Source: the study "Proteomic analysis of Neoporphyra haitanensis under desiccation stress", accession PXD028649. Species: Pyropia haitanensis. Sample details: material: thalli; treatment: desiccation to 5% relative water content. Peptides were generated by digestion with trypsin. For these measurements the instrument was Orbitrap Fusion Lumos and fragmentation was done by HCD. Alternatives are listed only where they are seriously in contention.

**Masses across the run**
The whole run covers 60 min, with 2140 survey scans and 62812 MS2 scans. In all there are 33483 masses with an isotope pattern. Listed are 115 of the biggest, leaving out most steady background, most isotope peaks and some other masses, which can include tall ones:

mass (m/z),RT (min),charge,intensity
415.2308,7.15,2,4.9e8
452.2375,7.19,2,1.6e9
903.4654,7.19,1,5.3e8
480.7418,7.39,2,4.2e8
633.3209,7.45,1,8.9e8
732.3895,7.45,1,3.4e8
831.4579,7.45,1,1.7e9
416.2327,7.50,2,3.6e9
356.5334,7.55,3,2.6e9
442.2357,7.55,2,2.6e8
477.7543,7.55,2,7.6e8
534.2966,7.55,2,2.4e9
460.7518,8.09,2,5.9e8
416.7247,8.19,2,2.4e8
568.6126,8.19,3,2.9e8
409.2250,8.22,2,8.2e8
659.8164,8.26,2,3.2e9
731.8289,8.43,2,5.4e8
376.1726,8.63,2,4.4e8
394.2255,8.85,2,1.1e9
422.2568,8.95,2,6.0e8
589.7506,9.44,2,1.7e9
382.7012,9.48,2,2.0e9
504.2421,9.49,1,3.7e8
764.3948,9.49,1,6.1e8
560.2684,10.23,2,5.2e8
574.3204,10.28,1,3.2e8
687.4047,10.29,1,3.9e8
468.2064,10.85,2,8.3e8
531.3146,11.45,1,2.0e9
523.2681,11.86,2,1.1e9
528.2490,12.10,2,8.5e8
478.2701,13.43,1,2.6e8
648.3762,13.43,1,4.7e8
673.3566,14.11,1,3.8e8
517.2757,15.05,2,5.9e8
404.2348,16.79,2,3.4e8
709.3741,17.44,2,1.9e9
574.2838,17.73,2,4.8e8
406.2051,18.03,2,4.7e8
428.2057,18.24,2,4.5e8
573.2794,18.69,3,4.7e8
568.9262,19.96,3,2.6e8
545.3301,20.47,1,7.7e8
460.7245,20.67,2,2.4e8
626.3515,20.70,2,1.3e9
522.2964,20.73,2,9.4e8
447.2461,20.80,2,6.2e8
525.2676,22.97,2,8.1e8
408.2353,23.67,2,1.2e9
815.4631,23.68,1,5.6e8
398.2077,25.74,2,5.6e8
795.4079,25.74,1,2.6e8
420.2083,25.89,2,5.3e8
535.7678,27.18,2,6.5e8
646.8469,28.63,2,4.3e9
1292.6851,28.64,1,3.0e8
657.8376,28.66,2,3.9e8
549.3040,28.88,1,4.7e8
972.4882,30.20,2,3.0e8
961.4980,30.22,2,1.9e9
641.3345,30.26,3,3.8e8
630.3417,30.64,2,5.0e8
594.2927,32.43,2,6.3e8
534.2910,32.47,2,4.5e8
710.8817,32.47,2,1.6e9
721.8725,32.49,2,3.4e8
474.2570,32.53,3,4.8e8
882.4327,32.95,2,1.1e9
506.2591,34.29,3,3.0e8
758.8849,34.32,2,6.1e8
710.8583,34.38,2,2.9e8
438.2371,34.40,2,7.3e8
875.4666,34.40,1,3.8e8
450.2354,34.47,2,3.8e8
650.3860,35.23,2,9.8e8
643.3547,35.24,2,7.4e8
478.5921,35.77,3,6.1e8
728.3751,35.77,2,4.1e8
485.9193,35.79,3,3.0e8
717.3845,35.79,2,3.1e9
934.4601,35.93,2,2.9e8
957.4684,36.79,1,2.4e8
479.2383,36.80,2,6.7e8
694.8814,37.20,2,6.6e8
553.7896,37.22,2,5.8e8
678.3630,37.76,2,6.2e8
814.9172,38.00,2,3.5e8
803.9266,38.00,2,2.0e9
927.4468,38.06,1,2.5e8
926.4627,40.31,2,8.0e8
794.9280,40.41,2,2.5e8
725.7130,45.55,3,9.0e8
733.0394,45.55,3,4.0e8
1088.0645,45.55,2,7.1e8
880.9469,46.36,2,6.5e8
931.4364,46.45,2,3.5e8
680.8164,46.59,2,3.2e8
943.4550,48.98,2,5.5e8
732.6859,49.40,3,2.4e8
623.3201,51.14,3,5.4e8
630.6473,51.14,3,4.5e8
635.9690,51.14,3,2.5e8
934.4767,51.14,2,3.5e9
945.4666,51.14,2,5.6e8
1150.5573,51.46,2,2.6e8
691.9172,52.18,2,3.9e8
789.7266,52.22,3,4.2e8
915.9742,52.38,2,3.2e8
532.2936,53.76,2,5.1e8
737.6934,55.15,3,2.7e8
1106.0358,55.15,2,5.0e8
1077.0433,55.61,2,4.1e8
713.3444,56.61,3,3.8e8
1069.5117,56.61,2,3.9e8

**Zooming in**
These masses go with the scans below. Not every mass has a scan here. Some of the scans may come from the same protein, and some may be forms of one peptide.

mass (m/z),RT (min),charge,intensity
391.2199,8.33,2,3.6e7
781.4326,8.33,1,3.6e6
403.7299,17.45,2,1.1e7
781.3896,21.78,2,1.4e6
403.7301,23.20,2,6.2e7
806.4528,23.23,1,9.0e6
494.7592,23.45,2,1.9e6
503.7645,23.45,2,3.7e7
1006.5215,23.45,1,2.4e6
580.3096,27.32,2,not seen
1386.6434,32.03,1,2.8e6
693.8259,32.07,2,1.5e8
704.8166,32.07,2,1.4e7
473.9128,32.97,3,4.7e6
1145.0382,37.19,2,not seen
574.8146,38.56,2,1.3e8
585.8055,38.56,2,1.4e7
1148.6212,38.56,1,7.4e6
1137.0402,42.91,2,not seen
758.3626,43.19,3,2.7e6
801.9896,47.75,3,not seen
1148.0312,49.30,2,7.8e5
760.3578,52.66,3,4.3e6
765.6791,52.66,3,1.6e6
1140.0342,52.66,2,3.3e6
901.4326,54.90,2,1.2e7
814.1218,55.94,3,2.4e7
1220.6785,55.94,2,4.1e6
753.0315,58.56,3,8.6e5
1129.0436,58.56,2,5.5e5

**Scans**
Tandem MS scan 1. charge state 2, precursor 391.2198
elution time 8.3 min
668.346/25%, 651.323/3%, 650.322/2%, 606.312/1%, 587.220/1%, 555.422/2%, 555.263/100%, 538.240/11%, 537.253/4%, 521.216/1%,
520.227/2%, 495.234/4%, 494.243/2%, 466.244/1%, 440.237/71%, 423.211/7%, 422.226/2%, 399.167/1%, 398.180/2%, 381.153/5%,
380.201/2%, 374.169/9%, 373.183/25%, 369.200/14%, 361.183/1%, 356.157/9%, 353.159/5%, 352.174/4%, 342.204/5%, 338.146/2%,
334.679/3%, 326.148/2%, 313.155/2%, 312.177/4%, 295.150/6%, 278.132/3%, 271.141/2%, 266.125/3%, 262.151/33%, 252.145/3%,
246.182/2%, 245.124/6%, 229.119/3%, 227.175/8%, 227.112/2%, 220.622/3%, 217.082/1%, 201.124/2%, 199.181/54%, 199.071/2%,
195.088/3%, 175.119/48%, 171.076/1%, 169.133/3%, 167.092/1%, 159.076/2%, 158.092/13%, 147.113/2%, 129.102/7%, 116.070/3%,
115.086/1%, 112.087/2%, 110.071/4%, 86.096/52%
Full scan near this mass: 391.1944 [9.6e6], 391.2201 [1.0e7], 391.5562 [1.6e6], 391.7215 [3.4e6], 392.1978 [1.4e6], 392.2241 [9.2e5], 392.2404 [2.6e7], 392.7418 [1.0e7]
Assigned peaks:
86.096 imm(L/I)
110.071 imm(H)
112.087 imm(R-NH3)
158.092 y1-NH3+
167.092 int(GH-CO)
175.119 y1+
195.088 int(GH)
199.181 a2+
201.124 int(LD-CO)
220.622 y4++
227.175 b2+
229.119 int(LD)
266.125 int(AGH)
278.132 y5++
295.150 y2-NH3+
312.177 y2+
334.679 y6++
342.204 b3+
352.174 y3-NH3+
369.200 y3+
381.153 int(DAGH)
422.226 y4-H2O+
423.211 y4-NH3+
440.237 y4+
537.253 y5-H2O+
538.240 y5-NH3+
555.263 y5+
651.323 y6-NH3+
668.346 y6+
Candidates, best first:
- LLDAGHR (99%)

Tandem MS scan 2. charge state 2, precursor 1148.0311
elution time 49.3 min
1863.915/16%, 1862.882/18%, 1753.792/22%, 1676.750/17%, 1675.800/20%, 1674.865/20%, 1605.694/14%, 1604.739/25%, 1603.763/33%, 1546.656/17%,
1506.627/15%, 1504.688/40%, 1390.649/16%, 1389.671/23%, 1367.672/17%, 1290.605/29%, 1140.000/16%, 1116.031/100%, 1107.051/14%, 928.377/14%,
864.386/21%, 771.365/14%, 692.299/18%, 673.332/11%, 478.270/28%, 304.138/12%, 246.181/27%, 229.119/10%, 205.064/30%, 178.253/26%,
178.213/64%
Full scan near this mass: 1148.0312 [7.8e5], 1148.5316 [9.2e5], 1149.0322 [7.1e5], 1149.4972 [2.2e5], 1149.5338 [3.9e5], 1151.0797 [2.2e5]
Assigned peaks:
205.064 b2+
246.181 y2+
304.138 b3+
478.270 y4+
692.299 b7+
771.365 y7+
1116.031 precursor-CH4SO++
1290.605 y12+
1389.671 y13+
1504.688 y14+
1603.763 y15+
1753.792 b18-CH4SO+
1862.882 y18+
Candidates, best first:
- GM[Oxidation]VESTAVDVSMTTVVGDTMVK + a sodium ion in place of a proton (+21.982 Da) (site open) (40%)
- something unlisted (60%)

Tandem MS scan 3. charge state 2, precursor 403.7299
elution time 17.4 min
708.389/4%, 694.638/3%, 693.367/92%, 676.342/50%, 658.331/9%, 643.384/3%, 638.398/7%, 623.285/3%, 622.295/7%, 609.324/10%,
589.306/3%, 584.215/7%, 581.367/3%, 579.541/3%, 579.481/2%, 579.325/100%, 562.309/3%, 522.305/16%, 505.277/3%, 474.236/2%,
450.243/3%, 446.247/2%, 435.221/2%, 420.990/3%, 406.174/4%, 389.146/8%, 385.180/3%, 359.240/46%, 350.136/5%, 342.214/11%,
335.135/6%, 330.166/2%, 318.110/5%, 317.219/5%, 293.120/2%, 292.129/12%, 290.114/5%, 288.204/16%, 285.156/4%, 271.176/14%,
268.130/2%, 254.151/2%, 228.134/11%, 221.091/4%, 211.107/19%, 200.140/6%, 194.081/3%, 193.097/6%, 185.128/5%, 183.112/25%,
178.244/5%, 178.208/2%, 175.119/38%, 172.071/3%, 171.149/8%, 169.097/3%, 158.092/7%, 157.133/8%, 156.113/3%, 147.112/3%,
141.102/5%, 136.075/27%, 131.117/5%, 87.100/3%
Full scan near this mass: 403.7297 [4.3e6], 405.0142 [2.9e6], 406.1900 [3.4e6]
Assigned peaks:
136.075 imm(Y)
157.133 int(AL-CO)
158.092 y1-NH3+
172.071 int(NG)
175.119 y1+
185.128 int(AL)
193.097 int(GY-CO)
200.140 a2+
211.107 b2-NH3+
221.091 int(GY)
228.134 b2+
268.130 b3-NH3+
271.176 y2-NH3+
285.156 b3+
288.204 y2+
292.129 int(GYA)
335.135 int(NGY)
342.214 y3-NH3+
359.240 y3+
406.174 int(NGYA)
505.277 y4-NH3+
522.305 y4+
579.325 y5+
676.342 y6-NH3+
693.367 y6+
Candidates, best first:
- LNGYALR (99%)

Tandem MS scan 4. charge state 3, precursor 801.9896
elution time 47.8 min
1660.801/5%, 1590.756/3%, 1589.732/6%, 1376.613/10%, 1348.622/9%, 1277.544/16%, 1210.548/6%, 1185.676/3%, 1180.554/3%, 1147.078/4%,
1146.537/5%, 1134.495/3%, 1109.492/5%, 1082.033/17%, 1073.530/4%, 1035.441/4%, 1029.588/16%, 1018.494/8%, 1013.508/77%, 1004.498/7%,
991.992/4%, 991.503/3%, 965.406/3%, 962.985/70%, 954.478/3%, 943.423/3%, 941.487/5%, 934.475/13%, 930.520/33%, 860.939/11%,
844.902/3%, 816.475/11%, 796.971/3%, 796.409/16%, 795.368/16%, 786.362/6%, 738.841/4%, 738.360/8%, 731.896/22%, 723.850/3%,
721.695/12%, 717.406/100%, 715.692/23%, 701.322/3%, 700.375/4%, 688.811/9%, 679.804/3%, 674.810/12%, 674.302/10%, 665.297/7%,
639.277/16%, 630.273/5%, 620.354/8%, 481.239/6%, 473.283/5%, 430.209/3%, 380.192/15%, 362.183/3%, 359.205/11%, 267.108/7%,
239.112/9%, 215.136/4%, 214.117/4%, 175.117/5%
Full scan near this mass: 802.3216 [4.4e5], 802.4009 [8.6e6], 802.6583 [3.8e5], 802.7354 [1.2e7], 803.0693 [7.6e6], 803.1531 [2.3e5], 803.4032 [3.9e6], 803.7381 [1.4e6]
Assigned peaks: nothing assigned
Candidates, best first: unassigned

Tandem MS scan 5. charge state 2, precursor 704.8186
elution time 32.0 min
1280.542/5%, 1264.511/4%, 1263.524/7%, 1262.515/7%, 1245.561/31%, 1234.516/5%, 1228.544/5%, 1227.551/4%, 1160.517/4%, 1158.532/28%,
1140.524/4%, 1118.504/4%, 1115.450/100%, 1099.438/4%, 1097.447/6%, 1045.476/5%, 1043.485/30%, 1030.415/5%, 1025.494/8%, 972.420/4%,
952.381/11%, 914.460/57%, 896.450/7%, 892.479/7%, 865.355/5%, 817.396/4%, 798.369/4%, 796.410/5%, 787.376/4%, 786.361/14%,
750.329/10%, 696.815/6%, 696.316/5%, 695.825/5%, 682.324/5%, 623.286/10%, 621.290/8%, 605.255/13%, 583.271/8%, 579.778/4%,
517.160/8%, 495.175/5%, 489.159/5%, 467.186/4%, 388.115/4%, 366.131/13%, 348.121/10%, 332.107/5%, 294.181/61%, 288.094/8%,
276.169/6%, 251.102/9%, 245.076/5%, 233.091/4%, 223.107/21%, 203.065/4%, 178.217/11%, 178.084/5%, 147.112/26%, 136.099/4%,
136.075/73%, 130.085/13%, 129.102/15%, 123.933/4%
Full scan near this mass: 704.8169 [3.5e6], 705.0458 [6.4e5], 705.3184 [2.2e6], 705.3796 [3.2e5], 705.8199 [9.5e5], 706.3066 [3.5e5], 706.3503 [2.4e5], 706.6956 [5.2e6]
Assigned peaks:
129.102 y1-H2O+
130.085 y1-NH3+
136.075 imm(Y)
147.112 y1+
203.065 int(SD)
223.107 a2+
233.091 b2-H2O+
251.102 b2+
276.169 y2-H2O+
294.181 y2+
348.121 b3-H2O+
366.131 b3+
489.159 a4+
517.160 b4+
579.778 y10++
583.271 y5+
623.286 y11++
892.479 y8+
1025.494 y9-H2O+
1043.485 y9+
1097.447 b10-H2O+
1115.450 b10+
1140.524 y10-H2O+
1158.532 y10+
1227.551 y11-H2O+
1228.544 y11-NH3+
1245.561 y11+
1262.515 b11+
1263.524 b11+ isotope
Candidates, best first:
- YSDEPLVSSDFK and a sodium ion in place of a proton (+21.982 Da), position not fixed by the fragments (90%)

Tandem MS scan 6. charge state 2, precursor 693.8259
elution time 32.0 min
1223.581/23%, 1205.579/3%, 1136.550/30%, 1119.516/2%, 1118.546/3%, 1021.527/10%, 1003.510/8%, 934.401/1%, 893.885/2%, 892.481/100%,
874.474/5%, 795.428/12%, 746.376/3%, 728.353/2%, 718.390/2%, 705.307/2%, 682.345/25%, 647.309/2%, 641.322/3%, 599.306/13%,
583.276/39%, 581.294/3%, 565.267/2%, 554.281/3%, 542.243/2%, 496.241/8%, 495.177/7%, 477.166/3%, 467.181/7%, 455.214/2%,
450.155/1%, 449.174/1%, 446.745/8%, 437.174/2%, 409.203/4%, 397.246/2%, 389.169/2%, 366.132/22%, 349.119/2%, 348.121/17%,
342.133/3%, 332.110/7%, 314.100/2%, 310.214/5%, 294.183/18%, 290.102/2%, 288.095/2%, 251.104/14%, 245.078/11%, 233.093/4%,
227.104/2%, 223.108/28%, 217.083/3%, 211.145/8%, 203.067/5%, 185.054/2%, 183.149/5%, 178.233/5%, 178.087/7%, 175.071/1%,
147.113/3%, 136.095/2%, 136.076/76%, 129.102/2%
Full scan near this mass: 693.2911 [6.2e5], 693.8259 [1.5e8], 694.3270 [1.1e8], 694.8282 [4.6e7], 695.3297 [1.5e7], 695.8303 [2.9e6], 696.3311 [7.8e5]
Compared with scan 5, this peptide measures about 21.99 Da lighter. Shared peaks include that scan's b2+, b3+, y1+, y2+, y5+ and y8+. Moved by the same mass: that scan's b4+ to 495.177, y10+ to 1136.550, y11+ to 1223.581.
Assigned peaks:
129.102 y1-H2O+
136.076 imm(Y)
147.113 y1+
175.071 int(SS)
183.149 int(PL-CO)
203.067 int(SD)
211.145 int(PL)
217.083 int(DE-CO)
223.108 a2+
227.104 int(EP)
233.093 b2-H2O+
245.078 int(DE)
251.104 b2+
290.102 int(SSD)
294.183 y2+
310.214 int(PLV)
314.100 int(SDE-H2O)
332.110 int(SDE)
342.133 int(DEP)
348.121 b3-H2O+
366.132 b3+
389.169 int(VSSD)
397.246 int(PLVS)
446.745 y8++
455.214 int(DEPL)
467.181 a4+
477.166 b4-H2O+
495.177 b4+
496.241 y4+
565.267 y5-H2O+
583.276 y5+
599.306 int(PLVSSD)
682.345 y6+
705.307 b6+
795.428 y7+
874.474 y8-H2O+
892.481 y8+
1003.510 y9-H2O+
1021.527 y9+
1118.546 y10-H2O+
1119.516 y10-NH3+
1136.550 y10+
1205.579 y11-H2O+
1223.581 y11+
Candidates, best first:
- YSDEPLVSSDFK (99%)

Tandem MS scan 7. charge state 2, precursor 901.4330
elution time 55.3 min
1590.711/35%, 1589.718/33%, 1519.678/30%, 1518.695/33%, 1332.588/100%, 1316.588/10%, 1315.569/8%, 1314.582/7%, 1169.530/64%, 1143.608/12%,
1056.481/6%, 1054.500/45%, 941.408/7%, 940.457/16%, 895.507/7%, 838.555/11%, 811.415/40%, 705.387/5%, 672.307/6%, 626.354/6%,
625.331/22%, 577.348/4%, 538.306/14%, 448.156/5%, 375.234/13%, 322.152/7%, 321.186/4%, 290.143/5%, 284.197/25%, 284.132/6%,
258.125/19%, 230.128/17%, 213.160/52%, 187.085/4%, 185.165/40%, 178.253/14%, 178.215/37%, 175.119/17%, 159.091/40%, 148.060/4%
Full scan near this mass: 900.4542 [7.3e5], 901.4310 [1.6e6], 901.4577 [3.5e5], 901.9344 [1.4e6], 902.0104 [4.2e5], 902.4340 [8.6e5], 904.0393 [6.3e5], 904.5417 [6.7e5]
Assigned peaks:
159.091 imm(W)
175.119 y1+
185.165 a2+
213.160 b2+
230.128 int(AW-CO)
258.125 int(AW)
284.197 b3+
375.234 y3+
538.306 y4+
625.331 y5+
811.415 y6+
940.457 y7+
1054.500 y8+
1169.530 y9+
1314.582 y10-H2O+
1315.569 y10-NH3+
1332.588 y10+
1518.695 y11+
1589.718 y12+
1590.711 y12+ isotope
Candidates, best first:
- VLAWYDNEWSYSLR (99%)

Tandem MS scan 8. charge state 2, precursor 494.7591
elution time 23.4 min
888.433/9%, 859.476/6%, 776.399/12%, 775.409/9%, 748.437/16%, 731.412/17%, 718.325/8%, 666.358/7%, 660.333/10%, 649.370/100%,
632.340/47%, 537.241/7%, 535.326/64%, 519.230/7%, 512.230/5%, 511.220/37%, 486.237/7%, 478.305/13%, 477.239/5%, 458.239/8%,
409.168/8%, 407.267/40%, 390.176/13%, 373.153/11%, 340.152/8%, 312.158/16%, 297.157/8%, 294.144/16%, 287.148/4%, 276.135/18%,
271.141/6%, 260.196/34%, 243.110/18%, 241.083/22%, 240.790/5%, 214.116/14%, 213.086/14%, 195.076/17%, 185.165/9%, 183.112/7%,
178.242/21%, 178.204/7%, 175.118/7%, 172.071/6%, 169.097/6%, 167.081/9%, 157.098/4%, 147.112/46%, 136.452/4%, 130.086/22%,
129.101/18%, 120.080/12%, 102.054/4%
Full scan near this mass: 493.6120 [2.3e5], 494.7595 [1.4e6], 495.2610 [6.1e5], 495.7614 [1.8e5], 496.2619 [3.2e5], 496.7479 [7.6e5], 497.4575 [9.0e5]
Assigned peaks:
102.054 a1+
120.080 imm(F)
129.101 y1-H2O+
130.086 y1-NH3+
147.112 y1+
172.071 int(NG)
213.086 a2+
241.083 b2+
243.110 int(NGA)
260.196 y2+
271.141 int(VNG)
276.135 int(GAF)
312.158 a3+
340.152 b3+
390.176 int(NGAF)
407.267 y3+
478.305 y4+
511.220 b5+
535.326 y5+
632.340 y6-NH3+
649.370 y6+
731.412 y7-NH3+
748.437 y7+
859.476 y8+
Candidates, best first:
- EE[Dehydrated]VNGAFLK (45%)
- E[Dehydrated]EVNGAFLK (40%)
Same sequence; the site is what is uncertain.

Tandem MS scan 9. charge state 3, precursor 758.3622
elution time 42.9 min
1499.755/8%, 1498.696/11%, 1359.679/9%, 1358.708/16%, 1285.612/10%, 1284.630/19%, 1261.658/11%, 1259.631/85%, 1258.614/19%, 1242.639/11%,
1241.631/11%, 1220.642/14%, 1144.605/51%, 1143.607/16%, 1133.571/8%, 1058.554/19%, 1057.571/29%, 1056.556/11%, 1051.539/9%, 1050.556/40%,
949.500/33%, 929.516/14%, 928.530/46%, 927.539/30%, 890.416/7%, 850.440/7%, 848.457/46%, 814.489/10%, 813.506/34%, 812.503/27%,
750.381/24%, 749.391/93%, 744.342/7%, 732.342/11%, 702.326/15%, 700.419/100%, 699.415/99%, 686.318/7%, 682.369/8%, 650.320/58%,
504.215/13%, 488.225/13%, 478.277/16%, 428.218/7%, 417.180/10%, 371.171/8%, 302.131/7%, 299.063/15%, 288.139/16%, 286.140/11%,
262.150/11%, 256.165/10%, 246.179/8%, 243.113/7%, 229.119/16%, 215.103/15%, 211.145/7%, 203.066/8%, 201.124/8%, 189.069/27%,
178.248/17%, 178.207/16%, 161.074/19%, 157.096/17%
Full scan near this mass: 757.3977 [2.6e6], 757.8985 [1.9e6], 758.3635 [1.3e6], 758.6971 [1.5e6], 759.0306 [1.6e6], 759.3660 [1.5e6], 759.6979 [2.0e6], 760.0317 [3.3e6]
Assigned peaks:
161.074 a2+
189.069 b2+
246.179 y2+
256.165 int(VVG)
286.140 int(AVD)
288.139 b3+
417.180 b4+
478.277 y4+
504.215 b5+
650.320 y6+
749.391 y7+
848.457 y8+
949.500 y9+
1050.556 y10+
1284.630 y12+
1498.696 y14+
Candidates, best first:
- GMVESTAVDVSM[Oxidation]TTVVGDTMVK (99%)

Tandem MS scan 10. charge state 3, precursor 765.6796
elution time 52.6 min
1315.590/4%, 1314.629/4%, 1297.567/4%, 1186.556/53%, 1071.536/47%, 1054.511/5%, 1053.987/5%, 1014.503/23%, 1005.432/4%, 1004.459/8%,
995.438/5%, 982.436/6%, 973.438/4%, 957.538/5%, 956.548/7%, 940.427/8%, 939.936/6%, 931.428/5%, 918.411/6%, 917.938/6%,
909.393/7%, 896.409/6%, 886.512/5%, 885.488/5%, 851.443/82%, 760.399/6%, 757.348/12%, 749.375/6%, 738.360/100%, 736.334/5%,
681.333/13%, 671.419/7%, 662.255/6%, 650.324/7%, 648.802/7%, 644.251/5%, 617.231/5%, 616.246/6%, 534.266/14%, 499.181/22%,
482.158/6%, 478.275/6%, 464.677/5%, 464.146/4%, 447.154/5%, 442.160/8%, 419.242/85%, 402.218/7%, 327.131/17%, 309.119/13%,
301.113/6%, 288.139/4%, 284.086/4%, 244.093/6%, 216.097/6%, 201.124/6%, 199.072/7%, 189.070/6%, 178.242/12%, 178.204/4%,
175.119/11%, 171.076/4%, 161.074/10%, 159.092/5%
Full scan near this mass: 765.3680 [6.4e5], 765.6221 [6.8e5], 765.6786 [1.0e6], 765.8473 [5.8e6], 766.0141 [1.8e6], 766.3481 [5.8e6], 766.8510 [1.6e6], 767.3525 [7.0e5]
Assigned peaks:
161.074 a2+
189.070 b2+
288.139 b3+
478.275 y4+
650.324 y6+
749.375 y7+
757.348 b8-H2O+
896.409 y17++
931.428 y18-NH3++
939.936 y18++
995.438 y19-H2O++
1004.459 y19++
1053.987 y20++
Candidates, best first:
- GMVESTAVDVSMTTVVGDTMVK plus a calcium ion in place of two protons (+37.947 Da), site not determined (40%)
- something unlisted (60%)

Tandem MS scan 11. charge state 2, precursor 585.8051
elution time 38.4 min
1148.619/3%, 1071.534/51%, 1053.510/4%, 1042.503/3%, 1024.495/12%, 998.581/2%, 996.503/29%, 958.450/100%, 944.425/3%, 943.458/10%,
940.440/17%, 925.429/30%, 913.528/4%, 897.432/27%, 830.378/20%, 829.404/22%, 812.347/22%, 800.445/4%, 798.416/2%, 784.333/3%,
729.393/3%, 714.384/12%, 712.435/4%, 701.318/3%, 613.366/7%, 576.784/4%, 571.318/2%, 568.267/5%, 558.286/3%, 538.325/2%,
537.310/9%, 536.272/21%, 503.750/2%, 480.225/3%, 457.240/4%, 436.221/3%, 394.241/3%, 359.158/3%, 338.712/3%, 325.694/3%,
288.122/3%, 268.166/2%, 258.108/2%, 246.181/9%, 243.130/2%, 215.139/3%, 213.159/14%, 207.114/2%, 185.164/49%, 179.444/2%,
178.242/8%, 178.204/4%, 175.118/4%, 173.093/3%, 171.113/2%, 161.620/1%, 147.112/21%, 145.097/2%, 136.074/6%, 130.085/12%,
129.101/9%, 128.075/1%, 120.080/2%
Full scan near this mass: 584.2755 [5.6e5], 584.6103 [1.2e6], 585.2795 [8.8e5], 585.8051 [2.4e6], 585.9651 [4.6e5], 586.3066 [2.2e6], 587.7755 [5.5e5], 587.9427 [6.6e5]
Assigned peaks:
120.080 imm(F)
129.101 y1-H2O+
130.085 y1-NH3+
147.112 y1+
171.113 int(GI)
185.164 a2+
213.159 b2+
246.181 y2+
536.272 y9++
714.384 y6+
812.347 b7+
829.404 y7+
897.432 a8+
925.429 b8+
940.440 y8-H2O+
958.450 y8+
996.503 a9+
1024.495 b9+
1053.510 y9-H2O+
1071.534 y9+
Candidates, best first:
- VLEDEFGIVK + a sodium ion in place of a proton (+21.982 Da) (site open) (90%)

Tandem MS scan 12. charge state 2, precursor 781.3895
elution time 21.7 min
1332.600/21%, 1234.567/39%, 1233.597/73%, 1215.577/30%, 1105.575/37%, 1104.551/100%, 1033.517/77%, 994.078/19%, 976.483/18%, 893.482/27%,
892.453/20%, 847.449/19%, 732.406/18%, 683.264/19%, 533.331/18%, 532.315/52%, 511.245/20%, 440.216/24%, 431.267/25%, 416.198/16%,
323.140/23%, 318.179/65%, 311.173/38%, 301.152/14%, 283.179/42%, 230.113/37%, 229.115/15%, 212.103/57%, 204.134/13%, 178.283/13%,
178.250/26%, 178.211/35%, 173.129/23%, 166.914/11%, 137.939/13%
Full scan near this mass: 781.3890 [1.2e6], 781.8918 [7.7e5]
Assigned peaks:
204.134 y2+
212.103 b3-H2O+
230.113 b3+
301.152 y3-NH3+
311.173 b4-H2O+
318.179 y3+
431.267 y4+
440.216 b5-H2O+
511.245 b6-H2O+
532.315 y5+
847.449 y8+
976.483 y9+
1033.517 y10+
1104.551 y11+
1215.577 y12-H2O+
1233.597 y12+
Candidates, best first:
- AGTVEAGEDSITINGK (99%)

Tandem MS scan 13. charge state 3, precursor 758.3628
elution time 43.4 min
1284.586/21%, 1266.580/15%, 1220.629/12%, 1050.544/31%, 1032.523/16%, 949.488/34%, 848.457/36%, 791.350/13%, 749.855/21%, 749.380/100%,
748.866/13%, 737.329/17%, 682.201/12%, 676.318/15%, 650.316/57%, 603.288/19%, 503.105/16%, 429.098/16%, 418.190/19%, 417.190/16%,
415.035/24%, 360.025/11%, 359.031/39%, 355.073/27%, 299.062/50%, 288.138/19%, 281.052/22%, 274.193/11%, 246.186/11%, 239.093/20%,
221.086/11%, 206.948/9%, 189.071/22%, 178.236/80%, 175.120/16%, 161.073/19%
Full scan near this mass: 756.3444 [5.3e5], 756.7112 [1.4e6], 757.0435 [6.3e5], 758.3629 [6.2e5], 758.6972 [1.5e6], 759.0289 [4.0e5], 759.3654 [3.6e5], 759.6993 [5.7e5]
Same precursor as scan 9. Shared peaks include that scan's b2+, b3+, y2+, y6+, y7+, y8+, y9+ and y10+.
Assigned peaks:
161.073 a2+
189.071 b2+
246.186 y2+
288.138 b3+
650.316 y6+
749.380 y7+
749.855 y14++
848.457 y8+
949.488 y9+
1032.523 y10-H2O+
1050.544 y10+
Candidates, best first:
- GMVESTAVDVSM[Oxidation]TTVVGDTMVK (85%)
- something unlisted (15%)

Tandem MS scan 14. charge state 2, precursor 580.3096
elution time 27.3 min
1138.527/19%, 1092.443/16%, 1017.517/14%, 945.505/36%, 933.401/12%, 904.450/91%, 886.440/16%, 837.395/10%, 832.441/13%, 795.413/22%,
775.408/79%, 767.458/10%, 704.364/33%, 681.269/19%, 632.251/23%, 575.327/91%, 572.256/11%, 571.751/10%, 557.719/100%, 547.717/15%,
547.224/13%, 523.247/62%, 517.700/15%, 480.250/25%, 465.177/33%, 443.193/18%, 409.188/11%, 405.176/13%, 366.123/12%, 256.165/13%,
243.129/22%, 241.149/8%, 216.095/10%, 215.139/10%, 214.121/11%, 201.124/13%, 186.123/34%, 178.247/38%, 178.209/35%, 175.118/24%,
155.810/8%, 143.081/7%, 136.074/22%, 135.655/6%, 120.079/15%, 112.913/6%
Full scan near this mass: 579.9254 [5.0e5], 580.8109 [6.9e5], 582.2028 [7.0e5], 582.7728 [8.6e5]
Assigned peaks:
120.079 imm(F)
143.081 b2+
175.118 y1+
256.165 b3+
575.327 y5+
704.364 y6+
775.408 y7+
886.440 b9+
904.450 y8+
1017.517 y9+
Candidates, best first:
- AAIEAEPGFVR (99%)

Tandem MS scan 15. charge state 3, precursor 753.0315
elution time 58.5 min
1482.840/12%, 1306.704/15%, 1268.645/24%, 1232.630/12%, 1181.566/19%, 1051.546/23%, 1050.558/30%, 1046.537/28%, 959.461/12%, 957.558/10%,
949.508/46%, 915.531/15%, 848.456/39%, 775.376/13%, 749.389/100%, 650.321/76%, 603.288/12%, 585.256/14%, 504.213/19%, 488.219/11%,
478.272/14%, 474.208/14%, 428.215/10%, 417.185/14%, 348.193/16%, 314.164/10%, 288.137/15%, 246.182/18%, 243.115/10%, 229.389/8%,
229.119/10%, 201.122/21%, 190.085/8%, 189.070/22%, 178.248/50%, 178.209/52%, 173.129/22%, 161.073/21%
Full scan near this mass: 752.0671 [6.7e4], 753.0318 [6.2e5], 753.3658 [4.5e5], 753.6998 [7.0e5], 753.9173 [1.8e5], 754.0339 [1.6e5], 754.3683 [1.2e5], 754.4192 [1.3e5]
Relative to scan 9, this peptide measures about 15.99 Da lighter. The peaks in common include that scan's b5+, y2+, y4+, y6+, y7+, y8+, y9+ and y10+. Moved by the same mass: that scan's y12+ to 1268.645.
Assigned peaks:
161.073 a2+
173.129 int(TV-CO)
189.070 b2+
201.122 int(TV)
229.119 int(VE)
246.182 y2+
288.137 b3+
417.185 b4+
478.272 y4+
504.213 b5+
650.321 y6+
749.389 y7+
775.376 b8+
848.456 y8+
949.508 y9+
1050.558 y10+
1268.645 y12+
Candidates, best first:
- GMVESTAVDVSMTTVVGDTMVK (99%)

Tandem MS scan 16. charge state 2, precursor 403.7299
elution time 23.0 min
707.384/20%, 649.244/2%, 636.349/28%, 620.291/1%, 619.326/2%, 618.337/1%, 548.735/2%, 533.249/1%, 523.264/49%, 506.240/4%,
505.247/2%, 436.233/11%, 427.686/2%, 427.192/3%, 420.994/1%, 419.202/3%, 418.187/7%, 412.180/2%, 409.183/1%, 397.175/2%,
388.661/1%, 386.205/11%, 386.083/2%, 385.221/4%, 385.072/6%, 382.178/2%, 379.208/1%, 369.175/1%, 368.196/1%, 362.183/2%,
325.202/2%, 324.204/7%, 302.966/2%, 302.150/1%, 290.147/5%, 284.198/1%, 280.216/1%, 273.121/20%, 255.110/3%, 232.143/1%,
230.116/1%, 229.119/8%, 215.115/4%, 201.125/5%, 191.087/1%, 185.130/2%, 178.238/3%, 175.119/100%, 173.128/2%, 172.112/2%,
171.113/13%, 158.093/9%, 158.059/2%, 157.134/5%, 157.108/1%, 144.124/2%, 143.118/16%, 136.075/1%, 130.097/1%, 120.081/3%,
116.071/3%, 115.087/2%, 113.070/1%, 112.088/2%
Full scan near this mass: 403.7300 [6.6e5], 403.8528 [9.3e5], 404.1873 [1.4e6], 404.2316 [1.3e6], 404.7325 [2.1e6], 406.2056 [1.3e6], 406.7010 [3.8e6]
Assigned peaks:
112.088 imm(R-NH3)
120.081 imm(F)
143.118 a2+
157.108 y1-H2O+
157.134 int(AI-CO)
158.093 y1-NH3+
171.113 b2+
173.128 int(IS-CO)
175.119 y1+
185.130 int(AI)
201.125 int(IS)
215.115 y2-NH3+
232.143 y2+
284.198 b3+
362.183 y3-NH3+
379.208 y3+
419.202 y4-NH3+
436.233 y4+
506.240 y5-NH3+
523.264 y5+
618.337 y6-H2O+
619.326 y6-NH3+
636.349 y6+
707.384 y7+
Candidates, best first:
- VAISGFGR (99%)

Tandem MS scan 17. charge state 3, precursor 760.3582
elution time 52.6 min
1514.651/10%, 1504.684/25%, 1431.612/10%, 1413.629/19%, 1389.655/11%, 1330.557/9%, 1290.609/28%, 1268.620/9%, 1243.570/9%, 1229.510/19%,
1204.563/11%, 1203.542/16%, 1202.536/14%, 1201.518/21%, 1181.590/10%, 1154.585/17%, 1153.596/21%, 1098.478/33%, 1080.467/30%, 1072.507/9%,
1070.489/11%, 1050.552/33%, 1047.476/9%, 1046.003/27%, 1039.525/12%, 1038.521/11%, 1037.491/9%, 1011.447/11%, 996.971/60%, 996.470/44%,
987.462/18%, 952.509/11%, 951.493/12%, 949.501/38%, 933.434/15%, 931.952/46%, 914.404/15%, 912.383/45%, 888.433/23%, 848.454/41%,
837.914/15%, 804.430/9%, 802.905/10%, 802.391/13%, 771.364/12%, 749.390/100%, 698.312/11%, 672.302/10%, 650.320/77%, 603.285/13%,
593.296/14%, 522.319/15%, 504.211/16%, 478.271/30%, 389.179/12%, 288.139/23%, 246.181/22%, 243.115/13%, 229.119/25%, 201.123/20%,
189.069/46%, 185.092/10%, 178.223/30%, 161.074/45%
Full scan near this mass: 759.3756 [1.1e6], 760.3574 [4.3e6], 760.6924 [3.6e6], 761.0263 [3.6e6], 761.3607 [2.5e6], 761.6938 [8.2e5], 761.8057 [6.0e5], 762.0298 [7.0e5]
Compared with scan 15, the neutral mass is about 21.98 Da heavier. Recurring here: that scan's y2+, y4+, y6+, y7+, y8+, y9+, y10+ and y12+.
Assigned peaks:
161.074 a2+
189.069 b2+
201.123 int(TV)
229.119 int(VE)
246.181 y2+
288.139 b3+
478.271 y4+
504.211 b5+
593.296 y5+
650.320 y6+
749.390 y7+
802.391 y15++
837.914 y16++
848.454 y8+
888.433 y17++
912.383 b9+
931.952 y18++
949.501 y9+
987.462 y19-H2O++
996.470 y19++
996.971 y19++ isotope
1011.447 b10+
1037.491 y20-NH3++
1046.003 y20++
1050.552 y10+
1070.489 a11+
1080.467 b11-H2O+
1098.478 b11+
1181.590 y11+
1201.518 a12+
1229.510 b12+
1268.620 y12+
1330.557 b13+
1431.612 b14+
1504.684 y14+
Candidates, best first:
- GMVESTAVDVSMTTVVGDTMVK plus a sodium ion in place of a proton (+21.982 Da), site not determined (90%)

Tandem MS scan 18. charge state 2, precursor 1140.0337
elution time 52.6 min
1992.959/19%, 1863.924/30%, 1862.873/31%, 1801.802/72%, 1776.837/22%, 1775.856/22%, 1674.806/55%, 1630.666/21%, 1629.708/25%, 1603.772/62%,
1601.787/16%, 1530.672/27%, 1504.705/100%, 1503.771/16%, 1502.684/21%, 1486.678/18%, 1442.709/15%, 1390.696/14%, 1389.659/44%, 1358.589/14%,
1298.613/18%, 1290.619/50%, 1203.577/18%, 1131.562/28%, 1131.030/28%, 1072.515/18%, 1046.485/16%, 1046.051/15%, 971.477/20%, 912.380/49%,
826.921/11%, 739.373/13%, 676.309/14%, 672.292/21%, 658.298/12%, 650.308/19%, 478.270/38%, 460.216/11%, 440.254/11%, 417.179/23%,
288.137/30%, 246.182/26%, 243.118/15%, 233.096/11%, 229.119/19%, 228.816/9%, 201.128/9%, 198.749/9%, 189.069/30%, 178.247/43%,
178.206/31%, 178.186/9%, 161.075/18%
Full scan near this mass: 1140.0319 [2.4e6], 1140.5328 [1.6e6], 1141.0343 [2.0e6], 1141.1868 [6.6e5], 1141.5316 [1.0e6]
Same neutral mass as scan 17, at another charge and at about the same time. A modification may sit on another residue here, which would move the fragments between the two sites. Shared peaks include that scan's b2+, b3+, y2+, y4+ and y14+.
Assigned peaks:
161.075 a2+
189.069 b2+
229.119 int(VE)
233.096 int(MT)
246.182 y2+
288.137 b3+
417.179 b4+
478.270 y4+
658.298 b7-H2O+
672.292 y6+
676.309 b7+
971.477 y9+
1072.515 y10+
1131.030 precursor-H2O++
1203.577 y11+
1290.619 y12+
1389.659 y13+
1486.678 y14-H2O+
1504.705 y14+
1603.772 y15+
1674.806 y16+
1775.856 y17+
1801.802 b18+
1862.873 y18+
Candidates, best first:
- GMVESTAVDVSMTTVVGDTMVK and a sodium ion in place of a proton (+21.982 Da), position not fixed by the fragments (90%)

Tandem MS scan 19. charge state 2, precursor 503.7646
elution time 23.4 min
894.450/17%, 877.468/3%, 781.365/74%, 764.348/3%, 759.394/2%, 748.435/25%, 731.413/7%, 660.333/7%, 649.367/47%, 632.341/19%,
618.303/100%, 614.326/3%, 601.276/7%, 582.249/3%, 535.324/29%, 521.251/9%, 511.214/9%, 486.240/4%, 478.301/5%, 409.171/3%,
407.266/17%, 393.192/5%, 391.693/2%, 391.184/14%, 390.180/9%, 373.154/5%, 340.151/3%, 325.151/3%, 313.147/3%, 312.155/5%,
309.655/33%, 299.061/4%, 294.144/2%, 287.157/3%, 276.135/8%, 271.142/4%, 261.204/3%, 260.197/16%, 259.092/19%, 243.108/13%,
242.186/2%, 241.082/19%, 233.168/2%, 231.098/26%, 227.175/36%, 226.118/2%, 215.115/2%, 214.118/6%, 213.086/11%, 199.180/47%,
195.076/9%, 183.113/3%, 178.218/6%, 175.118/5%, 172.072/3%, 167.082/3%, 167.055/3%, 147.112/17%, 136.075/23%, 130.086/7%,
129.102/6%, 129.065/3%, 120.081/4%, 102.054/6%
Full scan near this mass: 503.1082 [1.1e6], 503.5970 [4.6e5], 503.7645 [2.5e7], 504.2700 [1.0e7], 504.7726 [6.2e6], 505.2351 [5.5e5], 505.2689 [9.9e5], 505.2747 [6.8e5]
Assigned peaks:
102.054 a1+
120.081 imm(F)
129.102 y1-H2O+
130.086 y1-NH3+
147.112 y1+
231.098 a2+
241.082 b2-H2O+
242.186 y2-H2O+
243.108 int(NGA)
259.092 b2+
260.197 y2+
271.142 int(VNG)
276.135 int(GAF)
340.151 b3-H2O+
390.180 int(NGAF)
407.266 y3+
478.301 y4+
511.214 b5-H2O+
535.324 y5+
582.249 b6-H2O+
632.341 y6-NH3+
649.367 y6+
731.413 y7-NH3+
748.435 y7+
877.468 y8+
Candidates, best first:
- EEVNGAFLK (99%)

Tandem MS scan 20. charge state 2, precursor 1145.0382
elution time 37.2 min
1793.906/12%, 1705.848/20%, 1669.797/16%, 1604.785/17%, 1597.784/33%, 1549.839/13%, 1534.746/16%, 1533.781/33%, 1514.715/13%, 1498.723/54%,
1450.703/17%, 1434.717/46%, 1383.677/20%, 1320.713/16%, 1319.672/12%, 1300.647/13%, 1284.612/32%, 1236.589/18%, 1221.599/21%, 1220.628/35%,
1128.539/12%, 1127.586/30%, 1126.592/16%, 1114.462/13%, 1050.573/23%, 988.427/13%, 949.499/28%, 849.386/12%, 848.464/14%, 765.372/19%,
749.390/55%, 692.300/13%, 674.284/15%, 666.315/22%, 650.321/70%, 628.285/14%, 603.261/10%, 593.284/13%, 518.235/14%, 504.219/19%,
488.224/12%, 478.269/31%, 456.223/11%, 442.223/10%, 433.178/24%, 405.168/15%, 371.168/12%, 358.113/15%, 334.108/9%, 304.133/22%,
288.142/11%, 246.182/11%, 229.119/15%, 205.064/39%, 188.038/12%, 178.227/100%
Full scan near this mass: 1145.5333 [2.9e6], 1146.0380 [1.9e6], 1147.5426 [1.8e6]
Against scan 13, this peptide measures about 16.00 Da heavier. Recurring here: that scan's y2+, y6+, y7+, y8+ and y9+. Moved by the same mass: that scan's b2+ to 205.064, b3+ to 304.133.
Assigned peaks:
205.064 b2+
246.182 y2+
304.133 b3+
433.178 b4+
478.269 y4+
650.321 y6+
674.284 b7-H2O+
692.300 b7+
749.390 y7+
848.464 y8+
949.499 y9+
1220.628 y12-CH4SO+
1284.612 y12+
1383.677 y13+
1434.717 y14-CH4SO+
1498.723 y14+
1533.781 y15-CH4SO+
1597.784 y15+
Candidates, best first:
- GM[Oxidation]VESTAVDVSM[Oxidation]TTVVGDTMVK (99%)

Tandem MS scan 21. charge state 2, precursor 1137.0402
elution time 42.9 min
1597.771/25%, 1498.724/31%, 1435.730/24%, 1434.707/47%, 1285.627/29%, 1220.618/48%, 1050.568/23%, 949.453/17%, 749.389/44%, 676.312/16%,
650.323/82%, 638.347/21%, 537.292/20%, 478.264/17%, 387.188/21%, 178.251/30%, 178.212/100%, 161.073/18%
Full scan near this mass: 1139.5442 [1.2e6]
The same neutral mass as scan 13, in a different charge state and at about the same time. Shared peaks include that scan's y6+, y7+ and y10+.
Assigned peaks:
161.073 a2+
387.188 int(TAVD)
478.264 y4+
650.323 y6+
676.312 b7+
749.389 y7+
1050.568 y10+
1220.618 y12-CH4SO+
1498.724 y14+
1597.771 y15+
Candidates, best first:
- GMVESTAVDVSM[Oxidation]TTVVGDTMVK (90%)

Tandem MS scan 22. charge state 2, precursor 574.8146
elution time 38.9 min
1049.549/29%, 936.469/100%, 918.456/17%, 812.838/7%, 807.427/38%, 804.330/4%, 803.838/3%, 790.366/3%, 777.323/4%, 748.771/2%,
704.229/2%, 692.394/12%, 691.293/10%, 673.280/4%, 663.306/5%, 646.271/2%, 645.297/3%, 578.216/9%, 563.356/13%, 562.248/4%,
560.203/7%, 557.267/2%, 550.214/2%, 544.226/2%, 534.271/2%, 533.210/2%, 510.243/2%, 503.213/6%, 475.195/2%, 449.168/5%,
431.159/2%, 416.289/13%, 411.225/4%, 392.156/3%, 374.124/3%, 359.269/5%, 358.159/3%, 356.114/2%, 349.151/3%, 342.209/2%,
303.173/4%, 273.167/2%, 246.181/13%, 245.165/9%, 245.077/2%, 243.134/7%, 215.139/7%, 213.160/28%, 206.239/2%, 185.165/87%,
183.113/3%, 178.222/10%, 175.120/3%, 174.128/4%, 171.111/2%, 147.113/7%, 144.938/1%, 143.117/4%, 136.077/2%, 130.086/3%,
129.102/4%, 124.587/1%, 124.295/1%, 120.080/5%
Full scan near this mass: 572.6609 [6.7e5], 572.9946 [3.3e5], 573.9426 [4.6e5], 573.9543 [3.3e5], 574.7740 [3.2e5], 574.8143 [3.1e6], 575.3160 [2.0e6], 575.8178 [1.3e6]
Against scan 11, this peptide measures about 21.98 Da lighter. Shared peaks include that scan's b2+, y1+ and y2+. Moved by the same mass: that scan's b7+ to 790.366, y6+ to 692.394, y7+ to 807.427, y8+ to 936.469, y9+ to 1049.549.
Assigned peaks:
120.080 imm(F)
129.102 y1-H2O+
130.086 y1-NH3+
143.117 int(GI-CO)
147.113 y1+
171.111 int(GI)
185.165 a2+
213.160 b2+
215.139 int(LE-CO)
243.134 int(LE)
245.077 int(ED)
246.181 y2+
342.209 b3+
358.159 int(LED)
359.269 y3+
416.289 y4+
449.168 int(DEFG)
563.356 y5+
692.394 y6+
790.366 b7+
807.427 y7+
918.456 y8-H2O+
936.469 y8+
1049.549 y9+
Candidates, best first:
- VLEDEFGIVK (99%)

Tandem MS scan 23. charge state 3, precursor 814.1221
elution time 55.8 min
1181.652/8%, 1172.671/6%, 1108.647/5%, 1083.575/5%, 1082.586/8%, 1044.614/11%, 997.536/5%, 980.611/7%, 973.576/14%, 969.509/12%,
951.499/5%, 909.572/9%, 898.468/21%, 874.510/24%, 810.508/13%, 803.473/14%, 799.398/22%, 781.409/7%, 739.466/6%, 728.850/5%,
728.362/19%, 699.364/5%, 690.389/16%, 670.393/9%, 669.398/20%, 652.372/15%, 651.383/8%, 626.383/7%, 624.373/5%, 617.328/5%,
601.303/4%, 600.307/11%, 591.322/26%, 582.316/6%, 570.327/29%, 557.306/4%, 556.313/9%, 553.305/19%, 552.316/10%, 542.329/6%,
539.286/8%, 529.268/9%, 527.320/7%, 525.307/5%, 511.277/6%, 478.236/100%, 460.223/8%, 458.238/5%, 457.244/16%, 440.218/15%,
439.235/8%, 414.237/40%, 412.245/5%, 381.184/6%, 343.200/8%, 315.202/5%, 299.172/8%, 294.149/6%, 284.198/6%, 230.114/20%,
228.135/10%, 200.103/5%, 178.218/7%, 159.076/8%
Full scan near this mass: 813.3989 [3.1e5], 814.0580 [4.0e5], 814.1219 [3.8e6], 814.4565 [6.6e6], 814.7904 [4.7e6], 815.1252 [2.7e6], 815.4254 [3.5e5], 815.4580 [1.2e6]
Assigned peaks:
159.076 b2+
200.103 int(AQ)
228.135 int(LN)
230.114 b3+
284.198 int(VAL)
294.149 y2+
299.172 int(ALN)
315.202 a4+
343.200 b4+
381.184 y3+
414.237 y4-CH4SO+
439.235 b5-H2O+
440.218 b5-NH3+
457.244 b5+
460.223 y4-H2O+
478.236 y4+
527.320 y5-CH4SO+
529.268 int(PTTTGA)
542.329 a6+
552.316 b6-H2O+
553.305 b6-NH3+
570.327 b6+
591.322 y5+
651.383 b7-H2O+
652.372 b7-NH3+
669.398 b7+
690.389 y6+
803.473 y7+
810.508 y8-CH4SO+
874.510 y8+
973.576 y9+
1044.614 y10+
1172.671 y11+
Candidates, best first:
- SAALNIVPTTTGAAQAVALVIPSM[Oxidation]K (99%)

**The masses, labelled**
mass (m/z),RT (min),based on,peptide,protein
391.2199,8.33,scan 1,LLDAGHR,Uncharacterized protein (A0ACC3CAQ7)
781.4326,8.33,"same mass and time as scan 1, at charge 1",LLDAGHR,Uncharacterized protein (A0ACC3CAQ7)
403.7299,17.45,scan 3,LNGYALR,Uncharacterized protein (A0ACC3CAQ7)
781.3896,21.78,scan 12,AGTVEAGEDSITINGK,Uncharacterized protein (A0ACC3CAQ7)
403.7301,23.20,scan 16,VAISGFGR,Uncharacterized protein (A0ACC3CAQ7)
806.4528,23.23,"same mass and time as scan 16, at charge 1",VAISGFGR,Uncharacterized protein (A0ACC3CAQ7)
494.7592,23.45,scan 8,EE[Dehydrated]VNGAFLK (site uncertain),Uncharacterized protein (A0ACC3CAQ7)
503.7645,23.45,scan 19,EEVNGAFLK,Uncharacterized protein (A0ACC3CAQ7)
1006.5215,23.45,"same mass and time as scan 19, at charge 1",EEVNGAFLK,Uncharacterized protein (A0ACC3CAQ7)
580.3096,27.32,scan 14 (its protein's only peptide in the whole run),AAIEAEPGFVR,Uncharacterized protein (A0ACC3CAL0) (rests on one peptide)
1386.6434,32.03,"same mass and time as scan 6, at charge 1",YSDEPLVSSDFK,Uncharacterized protein (A0ACC3CAQ7)
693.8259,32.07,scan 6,YSDEPLVSSDFK,Uncharacterized protein (A0ACC3CAQ7)
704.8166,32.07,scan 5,YSDEPLVSSDFK with a sodium ion in place of a proton (+21.982 Da); the site is not settled,Uncharacterized protein (A0ACC3CAQ7)
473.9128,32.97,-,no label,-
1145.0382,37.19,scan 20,GM[Oxidation]VESTAVDVSM[Oxidation]TTVVGDTMVK,Uncharacterized protein (A0ACC3CAQ7)
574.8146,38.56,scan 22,VLEDEFGIVK,Uncharacterized protein (A0ACC3CAQ7)
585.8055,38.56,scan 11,"VLEDEFGIVK, carrying a sodium ion in place of a proton (+21.982 Da) at an undetermined site",Uncharacterized protein (A0ACC3CAQ7)
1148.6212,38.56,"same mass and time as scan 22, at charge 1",VLEDEFGIVK,Uncharacterized protein (A0ACC3CAQ7)
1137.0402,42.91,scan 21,GMVESTAVDVSM[Oxidation]TTVVGDTMVK,Uncharacterized protein (A0ACC3CAQ7)
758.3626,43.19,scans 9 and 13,GMVESTAVDVSM[Oxidation]TTVVGDTMVK,Uncharacterized protein (A0ACC3CAQ7)
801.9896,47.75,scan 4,no label,-
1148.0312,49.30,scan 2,"GM[Oxidation]VESTAVDVSMTTVVGDTMVK and a sodium ion in place of a proton (+21.982 Da), position not fixed by the fragments (only a guess)","Uncharacterized protein (A0ACC3CAQ7), if the peptide is right"
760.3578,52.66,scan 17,GMVESTAVDVSMTTVVGDTMVK + a sodium ion in place of a proton (+21.982 Da) (site open),Uncharacterized protein (A0ACC3CAQ7)
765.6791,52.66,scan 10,"GMVESTAVDVSMTTVVGDTMVK plus a calcium ion in place of two protons (+37.947 Da), site not determined (only a guess)","Uncharacterized protein (A0ACC3CAQ7), if the peptide is right"
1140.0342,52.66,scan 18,"GMVESTAVDVSMTTVVGDTMVK plus a sodium ion in place of a proton (+21.982 Da), site not determined",Uncharacterized protein (A0ACC3CAQ7)
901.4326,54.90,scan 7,VLAWYDNEWSYSLR,Uncharacterized protein (A0ACC3CAQ7)
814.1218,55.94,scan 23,SAALNIVPTTTGAAQAVALVIPSM[Oxidation]K,Uncharacterized protein (A0ACC3CAQ7)
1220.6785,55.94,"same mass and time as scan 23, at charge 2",SAALNIVPTTTGAAQAVALVIPSM[Oxidation]K,Uncharacterized protein (A0ACC3CAQ7)
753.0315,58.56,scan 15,GMVESTAVDVSMTTVVGDTMVK,Uncharacterized protein (A0ACC3CAQ7)
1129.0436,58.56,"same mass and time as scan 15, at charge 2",GMVESTAVDVSMTTVVGDTMVK,Uncharacterized protein (A0ACC3CAQ7)

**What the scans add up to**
- Scans 1, 3, 5, 6, 7, 8, 9, 11, 12, 13, 15, 16, 17, 18, 19, 20, 21, 22 and 23: 10 peptides of Uncharacterized protein (I4F81_009581, A0ACC3CAQ7, Pyropia yezoensis). These scans cover residues 77-84, 129-144, 238-247, 262-268, 275-299, 302-308, 330-338 and 350-397 of its 410 residues. Scans 2 and 10 may belong here too.